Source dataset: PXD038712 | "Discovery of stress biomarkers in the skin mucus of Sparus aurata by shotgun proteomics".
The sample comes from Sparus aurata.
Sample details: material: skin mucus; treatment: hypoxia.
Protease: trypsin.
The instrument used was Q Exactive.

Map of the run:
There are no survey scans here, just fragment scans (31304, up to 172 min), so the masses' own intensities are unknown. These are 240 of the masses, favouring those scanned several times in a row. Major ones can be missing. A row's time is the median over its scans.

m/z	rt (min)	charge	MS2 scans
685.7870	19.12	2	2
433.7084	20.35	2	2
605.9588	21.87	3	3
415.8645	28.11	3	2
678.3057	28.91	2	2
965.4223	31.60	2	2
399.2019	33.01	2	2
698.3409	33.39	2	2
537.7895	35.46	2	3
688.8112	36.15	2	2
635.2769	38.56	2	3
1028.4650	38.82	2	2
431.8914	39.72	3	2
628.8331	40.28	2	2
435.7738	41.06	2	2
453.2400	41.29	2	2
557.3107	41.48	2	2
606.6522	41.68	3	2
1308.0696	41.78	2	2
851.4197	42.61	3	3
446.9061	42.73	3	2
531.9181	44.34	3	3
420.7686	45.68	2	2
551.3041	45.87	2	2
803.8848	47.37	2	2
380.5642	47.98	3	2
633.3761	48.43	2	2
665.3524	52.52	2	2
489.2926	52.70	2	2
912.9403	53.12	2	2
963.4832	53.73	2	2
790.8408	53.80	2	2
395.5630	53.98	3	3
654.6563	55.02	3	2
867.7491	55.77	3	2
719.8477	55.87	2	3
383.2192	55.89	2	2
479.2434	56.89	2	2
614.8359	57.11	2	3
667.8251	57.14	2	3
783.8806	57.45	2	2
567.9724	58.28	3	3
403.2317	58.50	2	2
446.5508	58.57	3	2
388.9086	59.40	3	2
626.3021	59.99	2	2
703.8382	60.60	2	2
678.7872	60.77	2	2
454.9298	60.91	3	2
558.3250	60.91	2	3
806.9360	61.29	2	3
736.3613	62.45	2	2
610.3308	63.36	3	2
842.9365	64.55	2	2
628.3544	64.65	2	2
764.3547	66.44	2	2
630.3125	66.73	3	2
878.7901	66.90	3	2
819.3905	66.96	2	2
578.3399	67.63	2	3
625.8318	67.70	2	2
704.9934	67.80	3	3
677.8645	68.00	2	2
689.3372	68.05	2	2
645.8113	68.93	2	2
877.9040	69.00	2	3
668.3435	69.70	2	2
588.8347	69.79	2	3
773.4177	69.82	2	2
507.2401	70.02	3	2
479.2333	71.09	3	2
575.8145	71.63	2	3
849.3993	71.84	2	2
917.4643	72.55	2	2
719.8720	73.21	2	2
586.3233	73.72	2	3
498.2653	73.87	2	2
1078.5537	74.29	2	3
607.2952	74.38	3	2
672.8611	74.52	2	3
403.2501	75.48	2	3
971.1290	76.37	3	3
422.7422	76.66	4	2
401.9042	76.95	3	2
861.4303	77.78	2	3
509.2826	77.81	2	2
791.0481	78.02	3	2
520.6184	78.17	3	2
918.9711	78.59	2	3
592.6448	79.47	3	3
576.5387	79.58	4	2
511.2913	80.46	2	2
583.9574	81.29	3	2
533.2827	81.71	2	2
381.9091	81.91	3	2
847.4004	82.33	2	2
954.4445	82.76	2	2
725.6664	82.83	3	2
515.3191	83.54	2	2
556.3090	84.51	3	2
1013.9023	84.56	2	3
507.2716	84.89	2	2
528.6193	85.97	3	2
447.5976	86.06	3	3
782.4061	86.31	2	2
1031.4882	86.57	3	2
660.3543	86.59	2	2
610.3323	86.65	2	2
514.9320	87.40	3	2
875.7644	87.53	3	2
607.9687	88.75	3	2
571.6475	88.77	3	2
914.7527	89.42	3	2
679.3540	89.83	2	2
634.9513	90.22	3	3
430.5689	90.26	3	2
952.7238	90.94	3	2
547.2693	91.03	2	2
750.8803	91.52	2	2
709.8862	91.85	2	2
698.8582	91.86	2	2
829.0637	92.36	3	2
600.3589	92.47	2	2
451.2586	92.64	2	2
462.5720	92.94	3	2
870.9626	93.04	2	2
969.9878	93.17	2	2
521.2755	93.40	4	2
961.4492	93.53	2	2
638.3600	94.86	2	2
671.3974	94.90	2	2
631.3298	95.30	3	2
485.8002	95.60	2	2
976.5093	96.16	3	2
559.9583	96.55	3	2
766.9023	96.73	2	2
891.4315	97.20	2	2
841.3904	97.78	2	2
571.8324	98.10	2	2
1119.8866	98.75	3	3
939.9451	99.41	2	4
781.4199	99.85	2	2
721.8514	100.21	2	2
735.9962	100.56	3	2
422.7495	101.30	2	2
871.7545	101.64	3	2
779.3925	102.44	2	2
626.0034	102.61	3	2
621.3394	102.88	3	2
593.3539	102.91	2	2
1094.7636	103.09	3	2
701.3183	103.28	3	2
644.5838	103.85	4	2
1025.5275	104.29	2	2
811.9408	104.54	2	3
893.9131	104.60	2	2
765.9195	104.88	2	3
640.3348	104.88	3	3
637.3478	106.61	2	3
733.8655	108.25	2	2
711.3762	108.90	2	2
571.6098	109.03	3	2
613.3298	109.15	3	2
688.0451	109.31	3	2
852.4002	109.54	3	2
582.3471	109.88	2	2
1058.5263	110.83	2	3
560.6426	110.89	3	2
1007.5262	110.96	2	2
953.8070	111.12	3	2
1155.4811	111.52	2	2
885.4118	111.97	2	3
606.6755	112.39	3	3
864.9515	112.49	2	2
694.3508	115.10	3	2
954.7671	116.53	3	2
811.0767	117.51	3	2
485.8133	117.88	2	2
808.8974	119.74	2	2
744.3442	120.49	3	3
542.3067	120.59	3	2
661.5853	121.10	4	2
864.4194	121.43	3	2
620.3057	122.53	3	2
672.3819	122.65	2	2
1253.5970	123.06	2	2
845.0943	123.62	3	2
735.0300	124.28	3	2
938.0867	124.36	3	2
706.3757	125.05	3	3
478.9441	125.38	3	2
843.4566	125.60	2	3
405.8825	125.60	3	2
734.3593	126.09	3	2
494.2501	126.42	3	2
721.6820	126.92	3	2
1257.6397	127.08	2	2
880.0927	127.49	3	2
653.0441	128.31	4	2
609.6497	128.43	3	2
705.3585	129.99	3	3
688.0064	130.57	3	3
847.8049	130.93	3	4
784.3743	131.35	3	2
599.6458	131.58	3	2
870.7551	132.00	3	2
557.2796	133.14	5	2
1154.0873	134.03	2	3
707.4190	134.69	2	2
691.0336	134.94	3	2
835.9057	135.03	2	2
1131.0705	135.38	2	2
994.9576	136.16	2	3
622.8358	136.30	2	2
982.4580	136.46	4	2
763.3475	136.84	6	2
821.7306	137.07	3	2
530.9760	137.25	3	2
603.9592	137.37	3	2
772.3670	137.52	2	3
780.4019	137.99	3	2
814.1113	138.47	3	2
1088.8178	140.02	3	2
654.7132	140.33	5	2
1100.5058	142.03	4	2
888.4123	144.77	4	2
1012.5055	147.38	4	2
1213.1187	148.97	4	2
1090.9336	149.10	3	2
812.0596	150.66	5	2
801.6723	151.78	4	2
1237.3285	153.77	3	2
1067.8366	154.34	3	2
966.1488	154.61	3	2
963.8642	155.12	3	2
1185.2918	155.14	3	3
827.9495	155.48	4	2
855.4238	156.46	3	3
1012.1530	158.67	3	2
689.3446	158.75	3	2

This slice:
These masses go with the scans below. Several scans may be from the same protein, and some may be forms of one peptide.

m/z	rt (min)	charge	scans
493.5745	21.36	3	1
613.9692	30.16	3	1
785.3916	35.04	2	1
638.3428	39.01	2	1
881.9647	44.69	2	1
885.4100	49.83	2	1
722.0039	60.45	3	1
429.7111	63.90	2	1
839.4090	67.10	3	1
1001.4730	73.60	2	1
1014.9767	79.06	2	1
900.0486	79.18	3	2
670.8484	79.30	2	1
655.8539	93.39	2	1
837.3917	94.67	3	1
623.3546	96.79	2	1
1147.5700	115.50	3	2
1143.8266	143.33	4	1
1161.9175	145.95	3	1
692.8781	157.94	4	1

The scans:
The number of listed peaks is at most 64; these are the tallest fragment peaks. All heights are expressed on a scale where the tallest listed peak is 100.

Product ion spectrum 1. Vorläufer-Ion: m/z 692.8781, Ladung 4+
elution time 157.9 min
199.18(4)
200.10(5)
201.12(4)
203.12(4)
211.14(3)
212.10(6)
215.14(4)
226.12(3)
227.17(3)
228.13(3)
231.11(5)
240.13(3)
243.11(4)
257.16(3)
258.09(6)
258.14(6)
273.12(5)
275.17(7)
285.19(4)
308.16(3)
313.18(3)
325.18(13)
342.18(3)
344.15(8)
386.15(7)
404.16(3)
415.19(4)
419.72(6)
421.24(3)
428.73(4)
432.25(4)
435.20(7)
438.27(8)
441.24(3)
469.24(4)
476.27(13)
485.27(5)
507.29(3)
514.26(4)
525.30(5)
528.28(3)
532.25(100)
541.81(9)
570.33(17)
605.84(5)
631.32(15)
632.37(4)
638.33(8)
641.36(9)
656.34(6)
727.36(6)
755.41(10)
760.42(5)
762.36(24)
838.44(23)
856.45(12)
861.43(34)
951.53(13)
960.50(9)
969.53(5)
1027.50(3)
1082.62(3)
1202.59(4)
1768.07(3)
Top candidate: NPLLSMVTLLGAAIATGNAVVMVPC(+57.02)QK
P(correct): 99%
Other possibilities: none in contention
Protein: Aldehyde dehydrogenase 16 family, member A1 (aldh16a1, A0A671X9Q7)
Interpreted peaks: 532.25 is y4+; 861.43 is y7+; 762.36 is y6+; 838.44 is b8-H2O+; 631.32 is y5+; 951.53 is b9-H2O+; 325.18 is b3+; 856.45 is b8+; 755.41 is b7+; 960.50 is y8+; 641.36 is internal PLLSMV; 438.27 is b4+; 638.33 is b6-H2O+; 344.15 is internal ATGN; 435.20 is y3+; 386.15 is internal PC(+57.02)Q; 275.17 is y2+; 258.09 is internal PC(+57.02); 656.34 is b6+; 258.14 is y2-NH3+; 212.10 is b2+; 200.10 is internal GAA; 969.53 is b9+; 231.11 is internal MV; 525.30 is b5+; 273.12 is internal TGN; 199.18 is internal LL-CO; 201.12 is internal LS; 215.14 is internal TL; 203.12 is internal MV-CO; 243.11 is internal GNA; 1202.59 is y11+; 421.24 is b4-NH3+; 211.14 is internal PL; 507.29 is b5-H2O+; 257.16 is y2-H2O+; 1082.62 is b10+; 308.16 is b3-NH3+; 227.17 is internal LL; 313.18 is internal LGAA; 342.18 is internal GNAV

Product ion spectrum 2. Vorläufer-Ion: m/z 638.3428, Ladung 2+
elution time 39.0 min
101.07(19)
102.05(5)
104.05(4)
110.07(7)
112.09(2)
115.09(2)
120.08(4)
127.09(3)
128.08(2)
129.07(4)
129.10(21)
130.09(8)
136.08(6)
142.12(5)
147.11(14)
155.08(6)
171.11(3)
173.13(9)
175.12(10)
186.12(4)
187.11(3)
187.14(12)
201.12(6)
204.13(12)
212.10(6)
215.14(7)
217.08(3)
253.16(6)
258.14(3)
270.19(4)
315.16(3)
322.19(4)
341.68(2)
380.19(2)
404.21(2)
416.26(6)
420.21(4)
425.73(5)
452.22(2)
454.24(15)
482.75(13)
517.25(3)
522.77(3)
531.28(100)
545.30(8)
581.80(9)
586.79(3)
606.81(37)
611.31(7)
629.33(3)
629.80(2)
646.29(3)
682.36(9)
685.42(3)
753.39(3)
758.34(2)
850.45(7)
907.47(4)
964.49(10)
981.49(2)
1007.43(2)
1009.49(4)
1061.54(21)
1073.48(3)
Top candidate: ITPGGPAHEAGLR
P(correct): 99%
Other possibilities: none in contention
Protein: Tax1-binding protein 3 (TAX1BP3, A0A671VPA9)
Interpreted peaks: 531.28 is y11++; 1061.54 is y11+; 101.07 is internal AG-CO; 454.24 is y9++; 482.75 is y10++; 187.14 is a2+; 175.12 is y1+; 964.49 is y10+; 581.80 is y12++; 682.36 is y6+; 545.30 is y5+; 110.07 is imm. H; 215.14 is b2+; 850.45 is y8+; 155.08 is internal PG; 416.26 is y4+; 212.10 is internal PGG; 425.73 is y8++; 102.05 is imm. E; 270.19 is y2-H2O+; 907.47 is y9+; 129.07 is internal AG; 629.33 is p-H2O++; 127.09 is internal PG-CO; 753.39 is y7+; 517.25 is internal PGGPAH; 171.11 is internal GL; 380.19 is internal PGGPA; 112.09 is imm. R-NH3; 341.68 is y6++

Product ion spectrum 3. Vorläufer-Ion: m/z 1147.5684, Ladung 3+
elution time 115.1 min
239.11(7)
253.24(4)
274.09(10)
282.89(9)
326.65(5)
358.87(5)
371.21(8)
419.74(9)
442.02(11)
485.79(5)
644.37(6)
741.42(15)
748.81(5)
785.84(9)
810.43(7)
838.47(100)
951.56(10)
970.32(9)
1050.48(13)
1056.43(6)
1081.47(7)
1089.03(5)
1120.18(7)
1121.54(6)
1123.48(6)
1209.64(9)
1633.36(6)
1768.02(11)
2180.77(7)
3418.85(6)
Top candidate: no peptide assigned

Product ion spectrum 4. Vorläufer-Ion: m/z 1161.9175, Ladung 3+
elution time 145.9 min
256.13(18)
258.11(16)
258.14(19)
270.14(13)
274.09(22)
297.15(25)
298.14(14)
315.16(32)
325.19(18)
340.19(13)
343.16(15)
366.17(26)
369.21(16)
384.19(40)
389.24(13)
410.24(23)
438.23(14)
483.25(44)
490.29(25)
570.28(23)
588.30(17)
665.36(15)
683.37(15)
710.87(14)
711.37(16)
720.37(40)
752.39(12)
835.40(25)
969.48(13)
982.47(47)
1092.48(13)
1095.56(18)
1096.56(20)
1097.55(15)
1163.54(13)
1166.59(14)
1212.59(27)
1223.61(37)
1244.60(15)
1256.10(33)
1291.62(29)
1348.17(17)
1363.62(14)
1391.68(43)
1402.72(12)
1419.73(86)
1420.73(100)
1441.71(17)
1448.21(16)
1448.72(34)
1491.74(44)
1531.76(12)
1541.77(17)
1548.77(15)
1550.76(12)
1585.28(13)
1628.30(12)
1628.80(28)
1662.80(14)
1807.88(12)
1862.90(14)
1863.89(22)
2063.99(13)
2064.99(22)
Top candidate: unknown

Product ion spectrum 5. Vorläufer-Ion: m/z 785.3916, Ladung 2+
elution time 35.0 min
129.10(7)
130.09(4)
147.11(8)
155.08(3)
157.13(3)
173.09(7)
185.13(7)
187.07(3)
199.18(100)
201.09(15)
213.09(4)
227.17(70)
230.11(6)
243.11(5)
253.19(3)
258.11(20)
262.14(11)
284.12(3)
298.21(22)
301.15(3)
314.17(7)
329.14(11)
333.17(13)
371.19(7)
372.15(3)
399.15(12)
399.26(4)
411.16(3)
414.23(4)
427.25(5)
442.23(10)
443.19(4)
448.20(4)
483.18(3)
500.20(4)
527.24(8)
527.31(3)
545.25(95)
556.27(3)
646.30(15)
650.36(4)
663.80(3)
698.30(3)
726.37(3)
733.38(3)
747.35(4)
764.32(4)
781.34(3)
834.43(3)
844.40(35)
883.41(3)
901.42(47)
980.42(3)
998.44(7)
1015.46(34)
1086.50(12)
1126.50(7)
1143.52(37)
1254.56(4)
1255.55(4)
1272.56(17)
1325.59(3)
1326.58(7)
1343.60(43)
Top candidate: IIAEGANGPTTPDADK
P(correct): 99%
Other possibilities: none in contention
Protein: glutamate dehydrogenase [NAD(P)(+)] (GLUD2, A0A671YX47)
Interpreted peaks: 199.18 is a2+; 545.25 is y5+; 227.17 is b2+; 901.42 is y9+; 1343.60 is y14+; 1143.52 is y12+; 844.40 is y8+; 1015.46 is y10+; 298.21 is b3+; 258.11 is internal AEG; 1272.56 is y13+; 646.30 is y6+; 201.09 is internal AE; 333.17 is y3+; 399.15 is internal PDAD; 1086.50 is y11+; 262.14 is y2+; 329.14 is internal AEGA; 527.24 is y5-H2O+; 147.11 is y1+; 998.44 is y10-NH3+; 1326.58 is y14-NH3+; 1126.50 is y12-NH3+; 185.13 is internal IA; 314.17 is internal IAE; 173.09 is internal AE-CO; 371.19 is internal IAEG; 129.10 is y1-H2O+; 427.25 is b4+; 243.11 is internal GAN; 1255.55 is y13-NH3+; 213.09 is internal PD; 448.20 is y4+; 1254.56 is y13-H2O+; 399.26 is a4+; 130.09 is y1-NH3+; 747.35 is y7+; 284.12 is internal PDA; 187.07 is internal EG; 726.37 is b8+; 1325.59 is y14-H2O+; 663.80 is y14-NH3++; 155.08 is internal GP; 883.41 is y9-H2O+; 372.15 is internal EGAN; 157.13 is internal IA-CO

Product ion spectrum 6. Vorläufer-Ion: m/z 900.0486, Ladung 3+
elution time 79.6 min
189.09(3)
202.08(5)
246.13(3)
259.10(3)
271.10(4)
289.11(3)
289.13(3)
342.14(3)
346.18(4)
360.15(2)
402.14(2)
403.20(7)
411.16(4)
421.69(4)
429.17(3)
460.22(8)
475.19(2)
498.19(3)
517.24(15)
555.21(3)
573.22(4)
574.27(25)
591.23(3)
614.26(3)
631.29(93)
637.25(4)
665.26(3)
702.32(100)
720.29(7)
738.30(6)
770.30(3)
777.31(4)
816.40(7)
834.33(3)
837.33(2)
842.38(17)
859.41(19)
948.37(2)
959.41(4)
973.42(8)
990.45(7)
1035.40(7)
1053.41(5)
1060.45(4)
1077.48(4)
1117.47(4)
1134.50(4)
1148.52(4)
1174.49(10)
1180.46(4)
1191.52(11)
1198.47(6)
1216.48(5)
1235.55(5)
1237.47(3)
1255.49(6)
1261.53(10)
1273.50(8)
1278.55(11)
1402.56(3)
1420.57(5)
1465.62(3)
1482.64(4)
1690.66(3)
Top candidate: no confident match

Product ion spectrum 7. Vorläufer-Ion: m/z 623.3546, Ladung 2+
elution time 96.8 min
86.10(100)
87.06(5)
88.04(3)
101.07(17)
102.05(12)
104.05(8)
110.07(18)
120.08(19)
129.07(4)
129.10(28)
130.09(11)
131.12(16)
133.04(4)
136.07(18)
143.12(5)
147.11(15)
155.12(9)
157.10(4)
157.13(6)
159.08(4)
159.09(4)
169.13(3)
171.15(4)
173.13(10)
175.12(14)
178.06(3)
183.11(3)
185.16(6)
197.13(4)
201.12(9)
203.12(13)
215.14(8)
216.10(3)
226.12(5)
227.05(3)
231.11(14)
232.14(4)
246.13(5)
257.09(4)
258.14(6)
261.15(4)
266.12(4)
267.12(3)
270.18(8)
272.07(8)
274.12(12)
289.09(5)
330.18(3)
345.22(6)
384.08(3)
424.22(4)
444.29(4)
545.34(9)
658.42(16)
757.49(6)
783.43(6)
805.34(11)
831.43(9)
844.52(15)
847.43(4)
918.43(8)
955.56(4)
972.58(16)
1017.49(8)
Top candidate: LC(+57.02)QSVLTVLGR
P(correct): 99%
Other possibilities: none in contention
Protein: Synembryn (RIC8B, A0A671XRK8)
Interpreted peaks: 86.10 is imm. L/I; 101.07 is imm. Q; 972.58 is y9+; 658.42 is y6+; 844.52 is y8+; 175.12 is y1+; 274.12 is b2+; 545.34 is y5+; 270.18 is internal VLG; 757.49 is y7+; 345.22 is y3+; 246.13 is a2+; 133.04 is imm. C(cam); 955.56 is y9-NH3+; 232.14 is y2+; 444.29 is y4+

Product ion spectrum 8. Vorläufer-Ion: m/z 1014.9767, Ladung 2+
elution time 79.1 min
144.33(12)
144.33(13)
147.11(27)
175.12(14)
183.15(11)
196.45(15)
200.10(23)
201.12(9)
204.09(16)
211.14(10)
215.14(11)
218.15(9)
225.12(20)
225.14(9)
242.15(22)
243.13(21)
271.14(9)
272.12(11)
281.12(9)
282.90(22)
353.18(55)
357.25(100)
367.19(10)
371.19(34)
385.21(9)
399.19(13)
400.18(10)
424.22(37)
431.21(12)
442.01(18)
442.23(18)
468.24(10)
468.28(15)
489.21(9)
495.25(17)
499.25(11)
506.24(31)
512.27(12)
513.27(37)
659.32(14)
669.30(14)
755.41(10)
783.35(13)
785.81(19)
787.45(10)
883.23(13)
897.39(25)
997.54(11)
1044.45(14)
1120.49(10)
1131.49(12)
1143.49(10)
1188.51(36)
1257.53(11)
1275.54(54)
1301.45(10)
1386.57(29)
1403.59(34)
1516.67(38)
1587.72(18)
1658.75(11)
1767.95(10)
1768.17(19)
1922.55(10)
Top candidate: ELQAALQSGSFNNYC(+57.02)QAK
P(correct): 99%
Other possibilities: none in contention
Protein: Protein transport protein Sec31A (SEC31B, A0A671XY19)
Interpreted peaks: 353.18 is b3-H2O+; 1275.54 is y11+; 1516.67 is y13+; 424.22 is b4-H2O+; 513.27 is b5+; 1188.51 is y10+; 371.19 is b3+; 1403.59 is y12+; 506.24 is y4+; 1386.57 is y12-NH3+; 147.11 is y1+; 897.39 is y7+; 200.10 is internal QA; 242.15 is internal LQ; 243.13 is b2+; 225.12 is b2-H2O+; 1587.72 is y14+; 442.23 is b4+; 495.25 is b5-H2O+; 1044.45 is y8+; 669.30 is y5+; 783.35 is y6+; 1131.49 is y9+; 1658.75 is y15+; 1257.53 is y11-H2O+; 215.14 is a2+; 218.15 is y2+; 271.14 is internal QAA; 489.21 is y4-NH3+; 201.12 is y2-NH3+

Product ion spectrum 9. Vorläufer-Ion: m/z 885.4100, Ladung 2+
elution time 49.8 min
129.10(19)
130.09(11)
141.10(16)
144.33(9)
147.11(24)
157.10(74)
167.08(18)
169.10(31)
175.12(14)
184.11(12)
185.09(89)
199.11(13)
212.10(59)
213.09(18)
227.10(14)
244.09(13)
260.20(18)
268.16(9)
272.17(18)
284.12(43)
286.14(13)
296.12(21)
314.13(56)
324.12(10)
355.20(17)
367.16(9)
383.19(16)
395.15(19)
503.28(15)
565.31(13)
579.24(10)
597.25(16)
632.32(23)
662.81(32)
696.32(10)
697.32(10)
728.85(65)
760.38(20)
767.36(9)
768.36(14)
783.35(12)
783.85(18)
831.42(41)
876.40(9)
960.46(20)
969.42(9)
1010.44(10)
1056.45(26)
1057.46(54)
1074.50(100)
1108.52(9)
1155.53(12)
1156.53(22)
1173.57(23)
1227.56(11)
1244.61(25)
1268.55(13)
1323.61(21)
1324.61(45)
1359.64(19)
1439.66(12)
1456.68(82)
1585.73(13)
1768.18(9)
Top candidate: SPEPDAVNEAQENELK
P(correct): 99%
Other possibilities: none in contention
Protein: Inositol polyphosphate-5-phosphatase F (INPP5F, A0A671Y1V9)
Interpreted peaks: 1074.50 is y9+; 185.09 is b2+; 1456.68 is y13+; 157.10 is a2+; 728.85 is y13++; 314.13 is b3+; 284.12 is internal PDA; 831.42 is y7+; 1244.61 is y11+; 147.11 is y1+; 632.32 is y5+; 1173.57 is y10+; 296.12 is b3-H2O+; 760.38 is y6+; 960.46 is y8+; 129.10 is y1-H2O+; 1359.64 is y12+; 260.20 is y2+; 213.09 is internal PD; 167.08 is b2-H2O+; 383.19 is internal PDAV; 597.25 is b6+; 503.28 is y4+; 227.10 is internal PE; 199.11 is internal PE-CO; 1585.73 is y14+; 286.14 is a3+; 244.09 is internal NE; 1439.66 is y13-NH3+; 130.09 is y1-NH3+; 696.32 is b7+; 579.24 is b6-H2O+; 1010.44 is b10+; 876.40 is p-H2O++
Probable second peptide in the scan: MTPNPAVSSDSDVQYR, charge 2, m/z 883.91; its peaks: 175.12 is y1+; 565.31 is y4+; 767.36 is y6+; 969.42 is y8+; 1056.45 is y9+; 1155.53 is y10+; 1323.61 is y12+

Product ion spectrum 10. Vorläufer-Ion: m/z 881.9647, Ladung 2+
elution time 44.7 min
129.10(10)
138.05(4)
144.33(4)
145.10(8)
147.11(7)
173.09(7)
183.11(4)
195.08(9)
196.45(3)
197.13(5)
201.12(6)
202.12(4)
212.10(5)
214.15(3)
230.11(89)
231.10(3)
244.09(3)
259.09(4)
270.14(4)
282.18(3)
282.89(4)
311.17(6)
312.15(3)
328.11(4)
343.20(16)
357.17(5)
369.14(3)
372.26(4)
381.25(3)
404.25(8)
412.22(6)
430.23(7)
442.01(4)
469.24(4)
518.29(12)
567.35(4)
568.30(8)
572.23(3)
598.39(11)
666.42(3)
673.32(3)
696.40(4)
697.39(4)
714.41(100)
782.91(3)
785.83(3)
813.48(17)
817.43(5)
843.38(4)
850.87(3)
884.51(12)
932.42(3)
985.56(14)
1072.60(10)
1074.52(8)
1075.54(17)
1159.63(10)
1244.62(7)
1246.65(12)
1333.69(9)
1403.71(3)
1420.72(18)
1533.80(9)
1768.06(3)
Top candidate: TQISSSSSTAVPVNTGVK
P(correct): 99%
Other possibilities: none in contention
Protein: Activator of 90 kDa heat shock protein ATPase homolog 1 (AHSA1, A0A671XD17)
Interpreted peaks: 714.41 is y7+; 230.11 is b2+; 1420.72 is y15+; 813.48 is y8+; 343.20 is b3+; 985.56 is y10+; 884.51 is y9+; 1246.65 is y13+; 518.29 is y5+; 129.10 is y1-H2O+; 1072.60 is y11+; 1159.63 is y12+; 1333.69 is y14+; 1533.80 is y16+; 145.10 is internal TA-CO; 404.25 is y4+; 568.30 is internal PVNTGV; 173.09 is internal TA; 147.11 is y1+; 430.23 is b4+; 201.12 is internal IS; 311.17 is internal PVN; 412.22 is b4-H2O+; 197.13 is internal VP; 212.10 is b2-H2O+; 183.11 is internal IS-H2O; 696.40 is y7-H2O+; 697.39 is y7-NH3+; 202.12 is a2+; 469.24 is internal PVNTG; 673.32 is b7-H2O+; 932.42 is b10-H2O+

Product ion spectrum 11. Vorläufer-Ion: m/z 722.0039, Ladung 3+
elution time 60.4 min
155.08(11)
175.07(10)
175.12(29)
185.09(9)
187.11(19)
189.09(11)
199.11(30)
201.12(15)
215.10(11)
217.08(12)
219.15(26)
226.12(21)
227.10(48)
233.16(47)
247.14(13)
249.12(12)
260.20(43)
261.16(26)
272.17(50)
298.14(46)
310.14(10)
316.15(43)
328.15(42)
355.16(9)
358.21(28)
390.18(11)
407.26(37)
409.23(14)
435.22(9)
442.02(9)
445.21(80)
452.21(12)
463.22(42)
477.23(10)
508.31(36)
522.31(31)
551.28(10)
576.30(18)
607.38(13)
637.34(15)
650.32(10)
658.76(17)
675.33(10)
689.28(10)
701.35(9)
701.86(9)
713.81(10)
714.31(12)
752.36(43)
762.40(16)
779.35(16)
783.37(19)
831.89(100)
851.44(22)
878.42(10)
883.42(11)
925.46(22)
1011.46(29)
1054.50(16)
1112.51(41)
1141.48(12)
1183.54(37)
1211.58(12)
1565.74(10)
Top candidate: SSPETPPQEVTC(+57.02)VDDIHPR
P(correct): 99%
Other possibilities: none in contention
Protein: Inositol polyphosphate-5-phosphatase F (INPP5F, A0A671Y1V9)
Interpreted peaks: 831.89 is y14++; 272.17 is y2+; 752.36 is y6+; 328.15 is internal PET; 1112.51 is y9+; 522.31 is y4+; 175.12 is y1+; 1011.46 is y8+; 851.44 is y7+; 783.37 is y13++; 637.34 is y5+; 409.23 is y3+; 452.21 is internal PPQE; 1211.58 is y10+; 310.14 is internal PET-H2O; 551.28 is internal PPQEV; 175.07 is b2+; 1565.74 is y13+; 355.16 is internal PQE

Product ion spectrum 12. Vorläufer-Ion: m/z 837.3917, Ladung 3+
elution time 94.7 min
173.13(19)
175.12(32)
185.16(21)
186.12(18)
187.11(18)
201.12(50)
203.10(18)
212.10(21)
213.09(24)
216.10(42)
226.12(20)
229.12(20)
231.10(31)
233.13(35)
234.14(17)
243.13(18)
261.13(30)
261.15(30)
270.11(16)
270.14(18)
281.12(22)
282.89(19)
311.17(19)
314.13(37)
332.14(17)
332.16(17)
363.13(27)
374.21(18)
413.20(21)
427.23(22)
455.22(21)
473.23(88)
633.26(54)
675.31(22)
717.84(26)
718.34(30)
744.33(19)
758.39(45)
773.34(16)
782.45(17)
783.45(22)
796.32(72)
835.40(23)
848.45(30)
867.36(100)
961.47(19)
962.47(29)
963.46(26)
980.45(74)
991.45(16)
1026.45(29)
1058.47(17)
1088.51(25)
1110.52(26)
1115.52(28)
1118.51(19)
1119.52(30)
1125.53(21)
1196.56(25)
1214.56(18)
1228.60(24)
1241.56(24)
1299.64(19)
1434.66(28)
Top candidate: SVSGC(+57.02)SLAVQSPGGSGVLAYC(+57.02)PDGGK
P(correct): 90%
Other possibilities: none in contention
Protein: Aldehyde dehydrogenase 16 family, member A1 (aldh16a1, A0A671X9Q7)
Interpreted peaks: 867.36 is y8+; 473.23 is y5+; 980.45 is y9+; 796.32 is y7+; 633.26 is y6+; 261.15 is y3+; 1119.52 is y11-NH3+; 718.34 is y15++ M+1; 1434.66 is y15+; 717.84 is y15++; 455.22 is y5-H2O+; 212.10 is internal PGG; 744.33 is b8-H2O+; 186.12 is y2-H2O+; 187.11 is b2+; 270.11 is internal PDG

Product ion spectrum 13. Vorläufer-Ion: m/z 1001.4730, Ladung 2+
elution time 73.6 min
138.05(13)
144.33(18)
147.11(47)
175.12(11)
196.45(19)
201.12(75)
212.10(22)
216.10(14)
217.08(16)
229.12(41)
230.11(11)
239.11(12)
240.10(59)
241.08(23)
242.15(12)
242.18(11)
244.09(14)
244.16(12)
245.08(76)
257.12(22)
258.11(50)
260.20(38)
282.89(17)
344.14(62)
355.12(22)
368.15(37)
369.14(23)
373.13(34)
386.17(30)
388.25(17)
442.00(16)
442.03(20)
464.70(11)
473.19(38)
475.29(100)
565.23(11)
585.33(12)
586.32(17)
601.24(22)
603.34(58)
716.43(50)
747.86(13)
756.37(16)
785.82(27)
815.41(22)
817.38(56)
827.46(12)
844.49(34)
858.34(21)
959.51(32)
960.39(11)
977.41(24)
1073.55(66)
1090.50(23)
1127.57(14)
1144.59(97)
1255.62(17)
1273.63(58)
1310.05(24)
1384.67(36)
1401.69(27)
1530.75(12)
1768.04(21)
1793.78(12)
Top candidate: DLDEQQEANDQLQSQLK
P(correct): 99%
Other possibilities: none in contention
Protein: Cingulin like 1 (CGNL1, A0A671YK15)
Interpreted peaks: 475.29 is y4+; 1144.59 is y10+; 245.08 is internal DE; 201.12 is a2+; 1073.55 is y9+; 344.14 is b3+; 240.10 is internal EQ-H2O; 1273.63 is y11+; 603.34 is y5+; 258.11 is internal EQ; 716.43 is y6+; 147.11 is y1+; 229.12 is b2+; 473.19 is b4+; 260.20 is y2+; 368.15 is internal EQQ-H2O; 1384.67 is y12-NH3+; 373.13 is internal DEQ; 844.49 is y7+; 959.51 is y8+; 386.17 is internal EQQ; 1401.69 is y12+; 355.12 is internal DEQ-H2O; 601.24 is b5+; 257.12 is internal QQ; 858.34 is b7+; 388.25 is y3+; 1255.62 is y11-H2O+; 586.32 is y5-NH3+; 217.08 is internal DE-CO; 756.37 is y13-H2O++; 244.09 is internal DQ; 216.10 is internal QS; 1127.57 is y10-NH3+; 585.33 is y5-H2O+; 242.15 is internal QL; 827.46 is y7-NH3+; 230.11 is internal EQ-CO; 242.18 is y2-H2O+

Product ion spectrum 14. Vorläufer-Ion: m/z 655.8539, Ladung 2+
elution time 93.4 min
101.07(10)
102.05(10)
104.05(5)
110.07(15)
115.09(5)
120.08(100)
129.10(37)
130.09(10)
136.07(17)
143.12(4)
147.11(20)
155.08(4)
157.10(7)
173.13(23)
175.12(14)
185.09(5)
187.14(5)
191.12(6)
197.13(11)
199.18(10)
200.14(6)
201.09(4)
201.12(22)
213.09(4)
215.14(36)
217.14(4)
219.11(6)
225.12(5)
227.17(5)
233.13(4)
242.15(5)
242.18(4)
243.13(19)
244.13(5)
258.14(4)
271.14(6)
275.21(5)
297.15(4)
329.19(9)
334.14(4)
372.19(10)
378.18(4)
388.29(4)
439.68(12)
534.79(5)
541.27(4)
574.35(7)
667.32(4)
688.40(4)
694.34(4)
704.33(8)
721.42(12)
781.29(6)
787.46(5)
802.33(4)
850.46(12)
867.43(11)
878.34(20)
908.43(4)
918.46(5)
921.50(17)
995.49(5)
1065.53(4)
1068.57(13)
Top candidate: ELFAEFGELKK
P(correct): 99%
Other possibilities: none in contention
Protein: RRM domain-containing protein (LOC115591047, A0A671TNQ9)
Interpreted peaks: 120.08 is imm. F; 129.10 is y1-H2O+; 215.14 is a2+; 147.11 is y1+; 243.13 is b2+; 921.50 is y8+; 1068.57 is y9+; 850.46 is y7+; 721.42 is y6+; 130.09 is y1-NH3+; 372.19 is b3-H2O+; 102.05 is a1+; 574.35 is y5+; 219.11 is internal FA; 191.12 is internal FA-CO; 275.21 is y2+; 225.12 is b2-H2O+; 534.79 is y9++; 201.09 is internal AE; 388.29 is y3+; 242.18 is internal LK; 334.14 is internal EFG

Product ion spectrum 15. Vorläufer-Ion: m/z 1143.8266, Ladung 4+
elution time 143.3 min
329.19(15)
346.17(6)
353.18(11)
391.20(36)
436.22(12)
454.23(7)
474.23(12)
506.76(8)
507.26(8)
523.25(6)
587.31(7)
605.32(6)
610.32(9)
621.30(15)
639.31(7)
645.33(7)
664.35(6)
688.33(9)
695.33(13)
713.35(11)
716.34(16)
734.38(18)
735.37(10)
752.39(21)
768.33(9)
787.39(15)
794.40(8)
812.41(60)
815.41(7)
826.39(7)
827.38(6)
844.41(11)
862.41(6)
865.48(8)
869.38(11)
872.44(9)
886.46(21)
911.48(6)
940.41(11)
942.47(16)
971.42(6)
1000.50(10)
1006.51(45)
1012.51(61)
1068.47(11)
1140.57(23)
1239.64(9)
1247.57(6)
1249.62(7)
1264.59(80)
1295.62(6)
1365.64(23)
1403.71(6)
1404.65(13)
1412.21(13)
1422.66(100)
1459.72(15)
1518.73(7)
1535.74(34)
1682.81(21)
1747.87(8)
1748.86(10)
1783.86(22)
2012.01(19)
Top candidate: unassigned

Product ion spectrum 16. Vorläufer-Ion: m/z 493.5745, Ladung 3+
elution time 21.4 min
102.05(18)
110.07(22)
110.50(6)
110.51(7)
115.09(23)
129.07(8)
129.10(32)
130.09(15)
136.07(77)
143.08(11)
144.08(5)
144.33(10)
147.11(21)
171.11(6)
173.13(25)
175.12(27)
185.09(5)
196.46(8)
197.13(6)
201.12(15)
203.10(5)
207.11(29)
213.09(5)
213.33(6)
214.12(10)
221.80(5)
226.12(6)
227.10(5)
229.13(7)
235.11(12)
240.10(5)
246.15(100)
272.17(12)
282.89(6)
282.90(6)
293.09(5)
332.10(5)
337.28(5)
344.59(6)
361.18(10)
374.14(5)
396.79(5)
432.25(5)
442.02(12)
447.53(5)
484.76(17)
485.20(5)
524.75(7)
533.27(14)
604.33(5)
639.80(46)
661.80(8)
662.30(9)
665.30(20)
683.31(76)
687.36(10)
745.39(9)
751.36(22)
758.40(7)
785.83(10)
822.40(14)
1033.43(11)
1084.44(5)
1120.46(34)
Top candidate: LSTERTEEATDAR
P(correct): 99%
Other possibilities: none in contention
Protein: Protein transport protein Sec31A (SEC31B, A0A671XY19)
Interpreted peaks: 246.15 is y2+; 683.31 is y12++; 639.80 is y11++; 175.12 is y1+; 173.13 is a2+; 102.05 is imm. E; 201.12 is b2+; 533.27 is y5+; 361.18 is y3+; 662.30 is y6+; 229.13 is y2-NH3+; 524.75 is y9++

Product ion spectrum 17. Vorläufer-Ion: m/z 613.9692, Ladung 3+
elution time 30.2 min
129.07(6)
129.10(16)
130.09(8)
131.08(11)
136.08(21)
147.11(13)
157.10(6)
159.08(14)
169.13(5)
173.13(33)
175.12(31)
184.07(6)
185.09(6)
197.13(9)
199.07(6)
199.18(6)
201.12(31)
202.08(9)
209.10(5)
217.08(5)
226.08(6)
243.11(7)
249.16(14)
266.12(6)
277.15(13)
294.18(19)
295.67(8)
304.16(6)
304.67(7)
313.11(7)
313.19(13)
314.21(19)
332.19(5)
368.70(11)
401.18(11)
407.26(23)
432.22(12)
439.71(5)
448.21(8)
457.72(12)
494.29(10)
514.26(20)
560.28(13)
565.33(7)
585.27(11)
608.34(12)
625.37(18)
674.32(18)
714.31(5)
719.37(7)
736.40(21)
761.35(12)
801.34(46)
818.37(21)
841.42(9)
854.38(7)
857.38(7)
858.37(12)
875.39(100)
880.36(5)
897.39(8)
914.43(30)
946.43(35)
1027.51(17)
Top candidate: QEGKDDQLMAAQTYLK with an M+1 precursor
P(correct): 20%
Other possibilities: SGGSC(+57.02)PESMILARSLFK (5%)
The evidence is split between these peptides.
Protein: Nuclear autoantigenic sperm protein (histone-binding) (nasp, A0A671Y6N3), if the peptide is right
Interpreted peaks, taking the likeliest candidate: 801.34 is b7+; 914.43 is b8+; 136.08 is imm. Y; 129.10 is y1-H2O+; 147.11 is y1+; 457.72 is b8++; 585.27 is b11-H2O++; 401.18 is b7++; 130.09 is y1-NH3+

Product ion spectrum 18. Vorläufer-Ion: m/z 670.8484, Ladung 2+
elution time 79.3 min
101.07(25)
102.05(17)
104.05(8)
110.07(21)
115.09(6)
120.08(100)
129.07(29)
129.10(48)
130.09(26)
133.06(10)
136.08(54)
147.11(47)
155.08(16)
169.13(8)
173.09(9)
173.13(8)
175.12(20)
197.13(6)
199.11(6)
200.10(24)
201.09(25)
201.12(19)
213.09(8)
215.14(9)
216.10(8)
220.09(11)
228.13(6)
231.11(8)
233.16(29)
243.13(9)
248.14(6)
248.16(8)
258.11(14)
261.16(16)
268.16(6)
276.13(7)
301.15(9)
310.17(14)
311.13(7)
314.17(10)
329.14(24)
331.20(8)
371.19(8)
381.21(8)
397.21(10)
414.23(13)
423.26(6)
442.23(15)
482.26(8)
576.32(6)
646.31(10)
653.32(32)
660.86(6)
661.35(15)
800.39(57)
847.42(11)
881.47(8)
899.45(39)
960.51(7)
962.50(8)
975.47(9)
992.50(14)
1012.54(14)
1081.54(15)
Top candidate: AGAELVFGNTAYK
P(correct): 99%
Other possibilities: none in contention
Protein: Extended synaptotagmin 1 (ESYT1, A0A671Y6R8)
Interpreted peaks: 120.08 is imm. F; 800.39 is y7+; 136.08 is imm. Y; 129.10 is y1-H2O+; 147.11 is y1+; 899.45 is y8+; 653.32 is y6+; 129.07 is b2+; 130.09 is y1-NH3+; 201.09 is internal AE; 101.07 is a2+; 200.10 is b3+; 329.14 is b4+; 102.05 is imm. E; 155.08 is internal TA-H2O; 442.23 is b5+; 258.11 is internal GAE; 310.17 is y2+; 1012.54 is y9+; 414.23 is a5+; 314.17 is internal AEL; 215.14 is internal EL-CO; 301.15 is a4+; 173.09 is internal TA; 243.13 is internal EL; 381.21 is y3+; 482.26 is y4+; 371.19 is internal GAEL; 216.10 is internal NT; 311.13 is b4-H2O+

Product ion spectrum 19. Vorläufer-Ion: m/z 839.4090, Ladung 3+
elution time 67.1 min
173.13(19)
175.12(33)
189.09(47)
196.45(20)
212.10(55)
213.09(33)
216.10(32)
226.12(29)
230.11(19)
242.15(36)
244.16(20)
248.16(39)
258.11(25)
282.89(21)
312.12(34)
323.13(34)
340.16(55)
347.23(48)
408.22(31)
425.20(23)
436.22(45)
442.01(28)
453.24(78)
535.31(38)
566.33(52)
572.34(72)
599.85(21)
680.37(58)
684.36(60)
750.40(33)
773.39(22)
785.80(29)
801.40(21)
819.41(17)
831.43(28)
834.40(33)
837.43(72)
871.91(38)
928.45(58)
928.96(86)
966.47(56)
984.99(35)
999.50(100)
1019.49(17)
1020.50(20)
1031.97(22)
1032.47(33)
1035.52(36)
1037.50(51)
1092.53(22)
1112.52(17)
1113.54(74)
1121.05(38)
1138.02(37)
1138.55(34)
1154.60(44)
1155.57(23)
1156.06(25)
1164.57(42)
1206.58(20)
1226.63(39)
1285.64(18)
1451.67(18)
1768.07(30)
Top candidate: STSGNTILGRDEFTAESSQTSVTK
P(correct): 99%
Other possibilities: none in contention
Protein: AIG1-type G domain-containing protein (LOC115581333, A0A671UDH9)
Interpreted peaks: 928.96 is y17++ M+1; 837.43 is y8+; 928.45 is y17++; 966.47 is y9+; 1037.50 is y10+; 347.23 is y3+; 189.09 is b2+; 1164.57 is y22++; 248.16 is y2+; 871.91 is y16++; 1121.05 is y21++; 535.31 is y5+; 1035.52 is y19++; 984.99 is y18++; 1138.55 is y11+; 750.40 is y7+; 834.40 is y15-H2O++; 258.11 is b3-H2O+; 1156.06 is y22-NH3++; 1155.57 is y22-H2O++; 1092.53 is y20++; 1206.58 is y23-NH3++; 1020.50 is y10-H2O+ M+1; 1112.52 is y21-NH3++; 819.41 is y8-H2O+; 1019.49 is y10-H2O+

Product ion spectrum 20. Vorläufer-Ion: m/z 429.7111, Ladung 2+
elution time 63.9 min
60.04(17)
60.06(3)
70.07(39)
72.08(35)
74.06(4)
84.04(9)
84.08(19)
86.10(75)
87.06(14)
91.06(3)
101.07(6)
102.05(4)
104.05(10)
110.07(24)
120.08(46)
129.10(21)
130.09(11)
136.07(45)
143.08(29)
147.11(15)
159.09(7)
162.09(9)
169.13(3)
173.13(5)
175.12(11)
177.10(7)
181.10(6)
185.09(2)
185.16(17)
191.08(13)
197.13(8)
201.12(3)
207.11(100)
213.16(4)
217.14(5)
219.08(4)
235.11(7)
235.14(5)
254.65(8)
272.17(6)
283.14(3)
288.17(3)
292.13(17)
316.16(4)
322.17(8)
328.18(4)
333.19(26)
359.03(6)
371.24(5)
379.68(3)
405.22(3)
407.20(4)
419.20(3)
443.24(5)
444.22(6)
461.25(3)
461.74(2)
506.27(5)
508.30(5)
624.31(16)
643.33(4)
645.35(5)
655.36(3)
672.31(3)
Top candidate: no peptide assigned

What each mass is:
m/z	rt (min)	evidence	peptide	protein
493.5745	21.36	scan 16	LSTERTEEATDAR	SEC31B
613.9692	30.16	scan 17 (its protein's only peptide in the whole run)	QEGKDDQLMAAQTYLK with an M+1 precursor (only a guess)	nasp, if the peptide is right (rests on one peptide)
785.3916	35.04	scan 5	IIAEGANGPTTPDADK	GLUD2
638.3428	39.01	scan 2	ITPGGPAHEAGLR	TAX1BP3
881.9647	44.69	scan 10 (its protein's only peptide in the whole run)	TQISSSSSTAVPVNTGVK	AHSA1 (rests on one peptide)
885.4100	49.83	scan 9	SPEPDAVNEAQENELK	INPP5F
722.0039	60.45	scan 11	SSPETPPQEVTC(+57.02)VDDIHPR	INPP5F
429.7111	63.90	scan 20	unassigned	-
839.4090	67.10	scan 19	STSGNTILGRDEFTAESSQTSVTK	AIG1-type G domain-containing protein (A0A671UDH9)
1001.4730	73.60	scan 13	DLDEQQEANDQLQSQLK	CGNL1
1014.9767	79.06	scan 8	ELQAALQSGSFNNYC(+57.02)QAK	SEC31B
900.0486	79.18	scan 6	unassigned	-
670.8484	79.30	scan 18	AGAELVFGNTAYK	ESYT1
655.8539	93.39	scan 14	ELFAEFGELKK	RRM domain-containing protein (A0A671TNQ9)
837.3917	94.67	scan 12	SVSGC(+57.02)SLAVQSPGGSGVLAYC(+57.02)PDGGK	aldh16a1
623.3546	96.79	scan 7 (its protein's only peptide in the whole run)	LC(+57.02)QSVLTVLGR	RIC8B (rests on one peptide)
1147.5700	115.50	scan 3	unassigned	-
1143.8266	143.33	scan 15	unassigned	-
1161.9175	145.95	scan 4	unassigned	-
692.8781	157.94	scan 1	NPLLSMVTLLGAAIATGNAVVMVPC(+57.02)QK	aldh16a1

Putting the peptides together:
- Scans 1 and 12: 2 peptides of Aldehyde dehydrogenase 16 family, member A1 (aldh16a1, A0A671X9Q7). These scans cover residues 527-552 and 662-688 of its 799 residues.
- Scans 8 and 16: 2 peptides of Protein transport protein Sec31A (SEC31B, A0A671XY19). These scans cover residues 443-460 and 530-542 of its 1206 residues.
- Scans 9 and 11: 2 peptides of Inositol polyphosphate-5-phosphatase F (INPP5F, A0A671Y1V9). These scans cover residues 275-293 and 1126-1141 of its 1154 residues.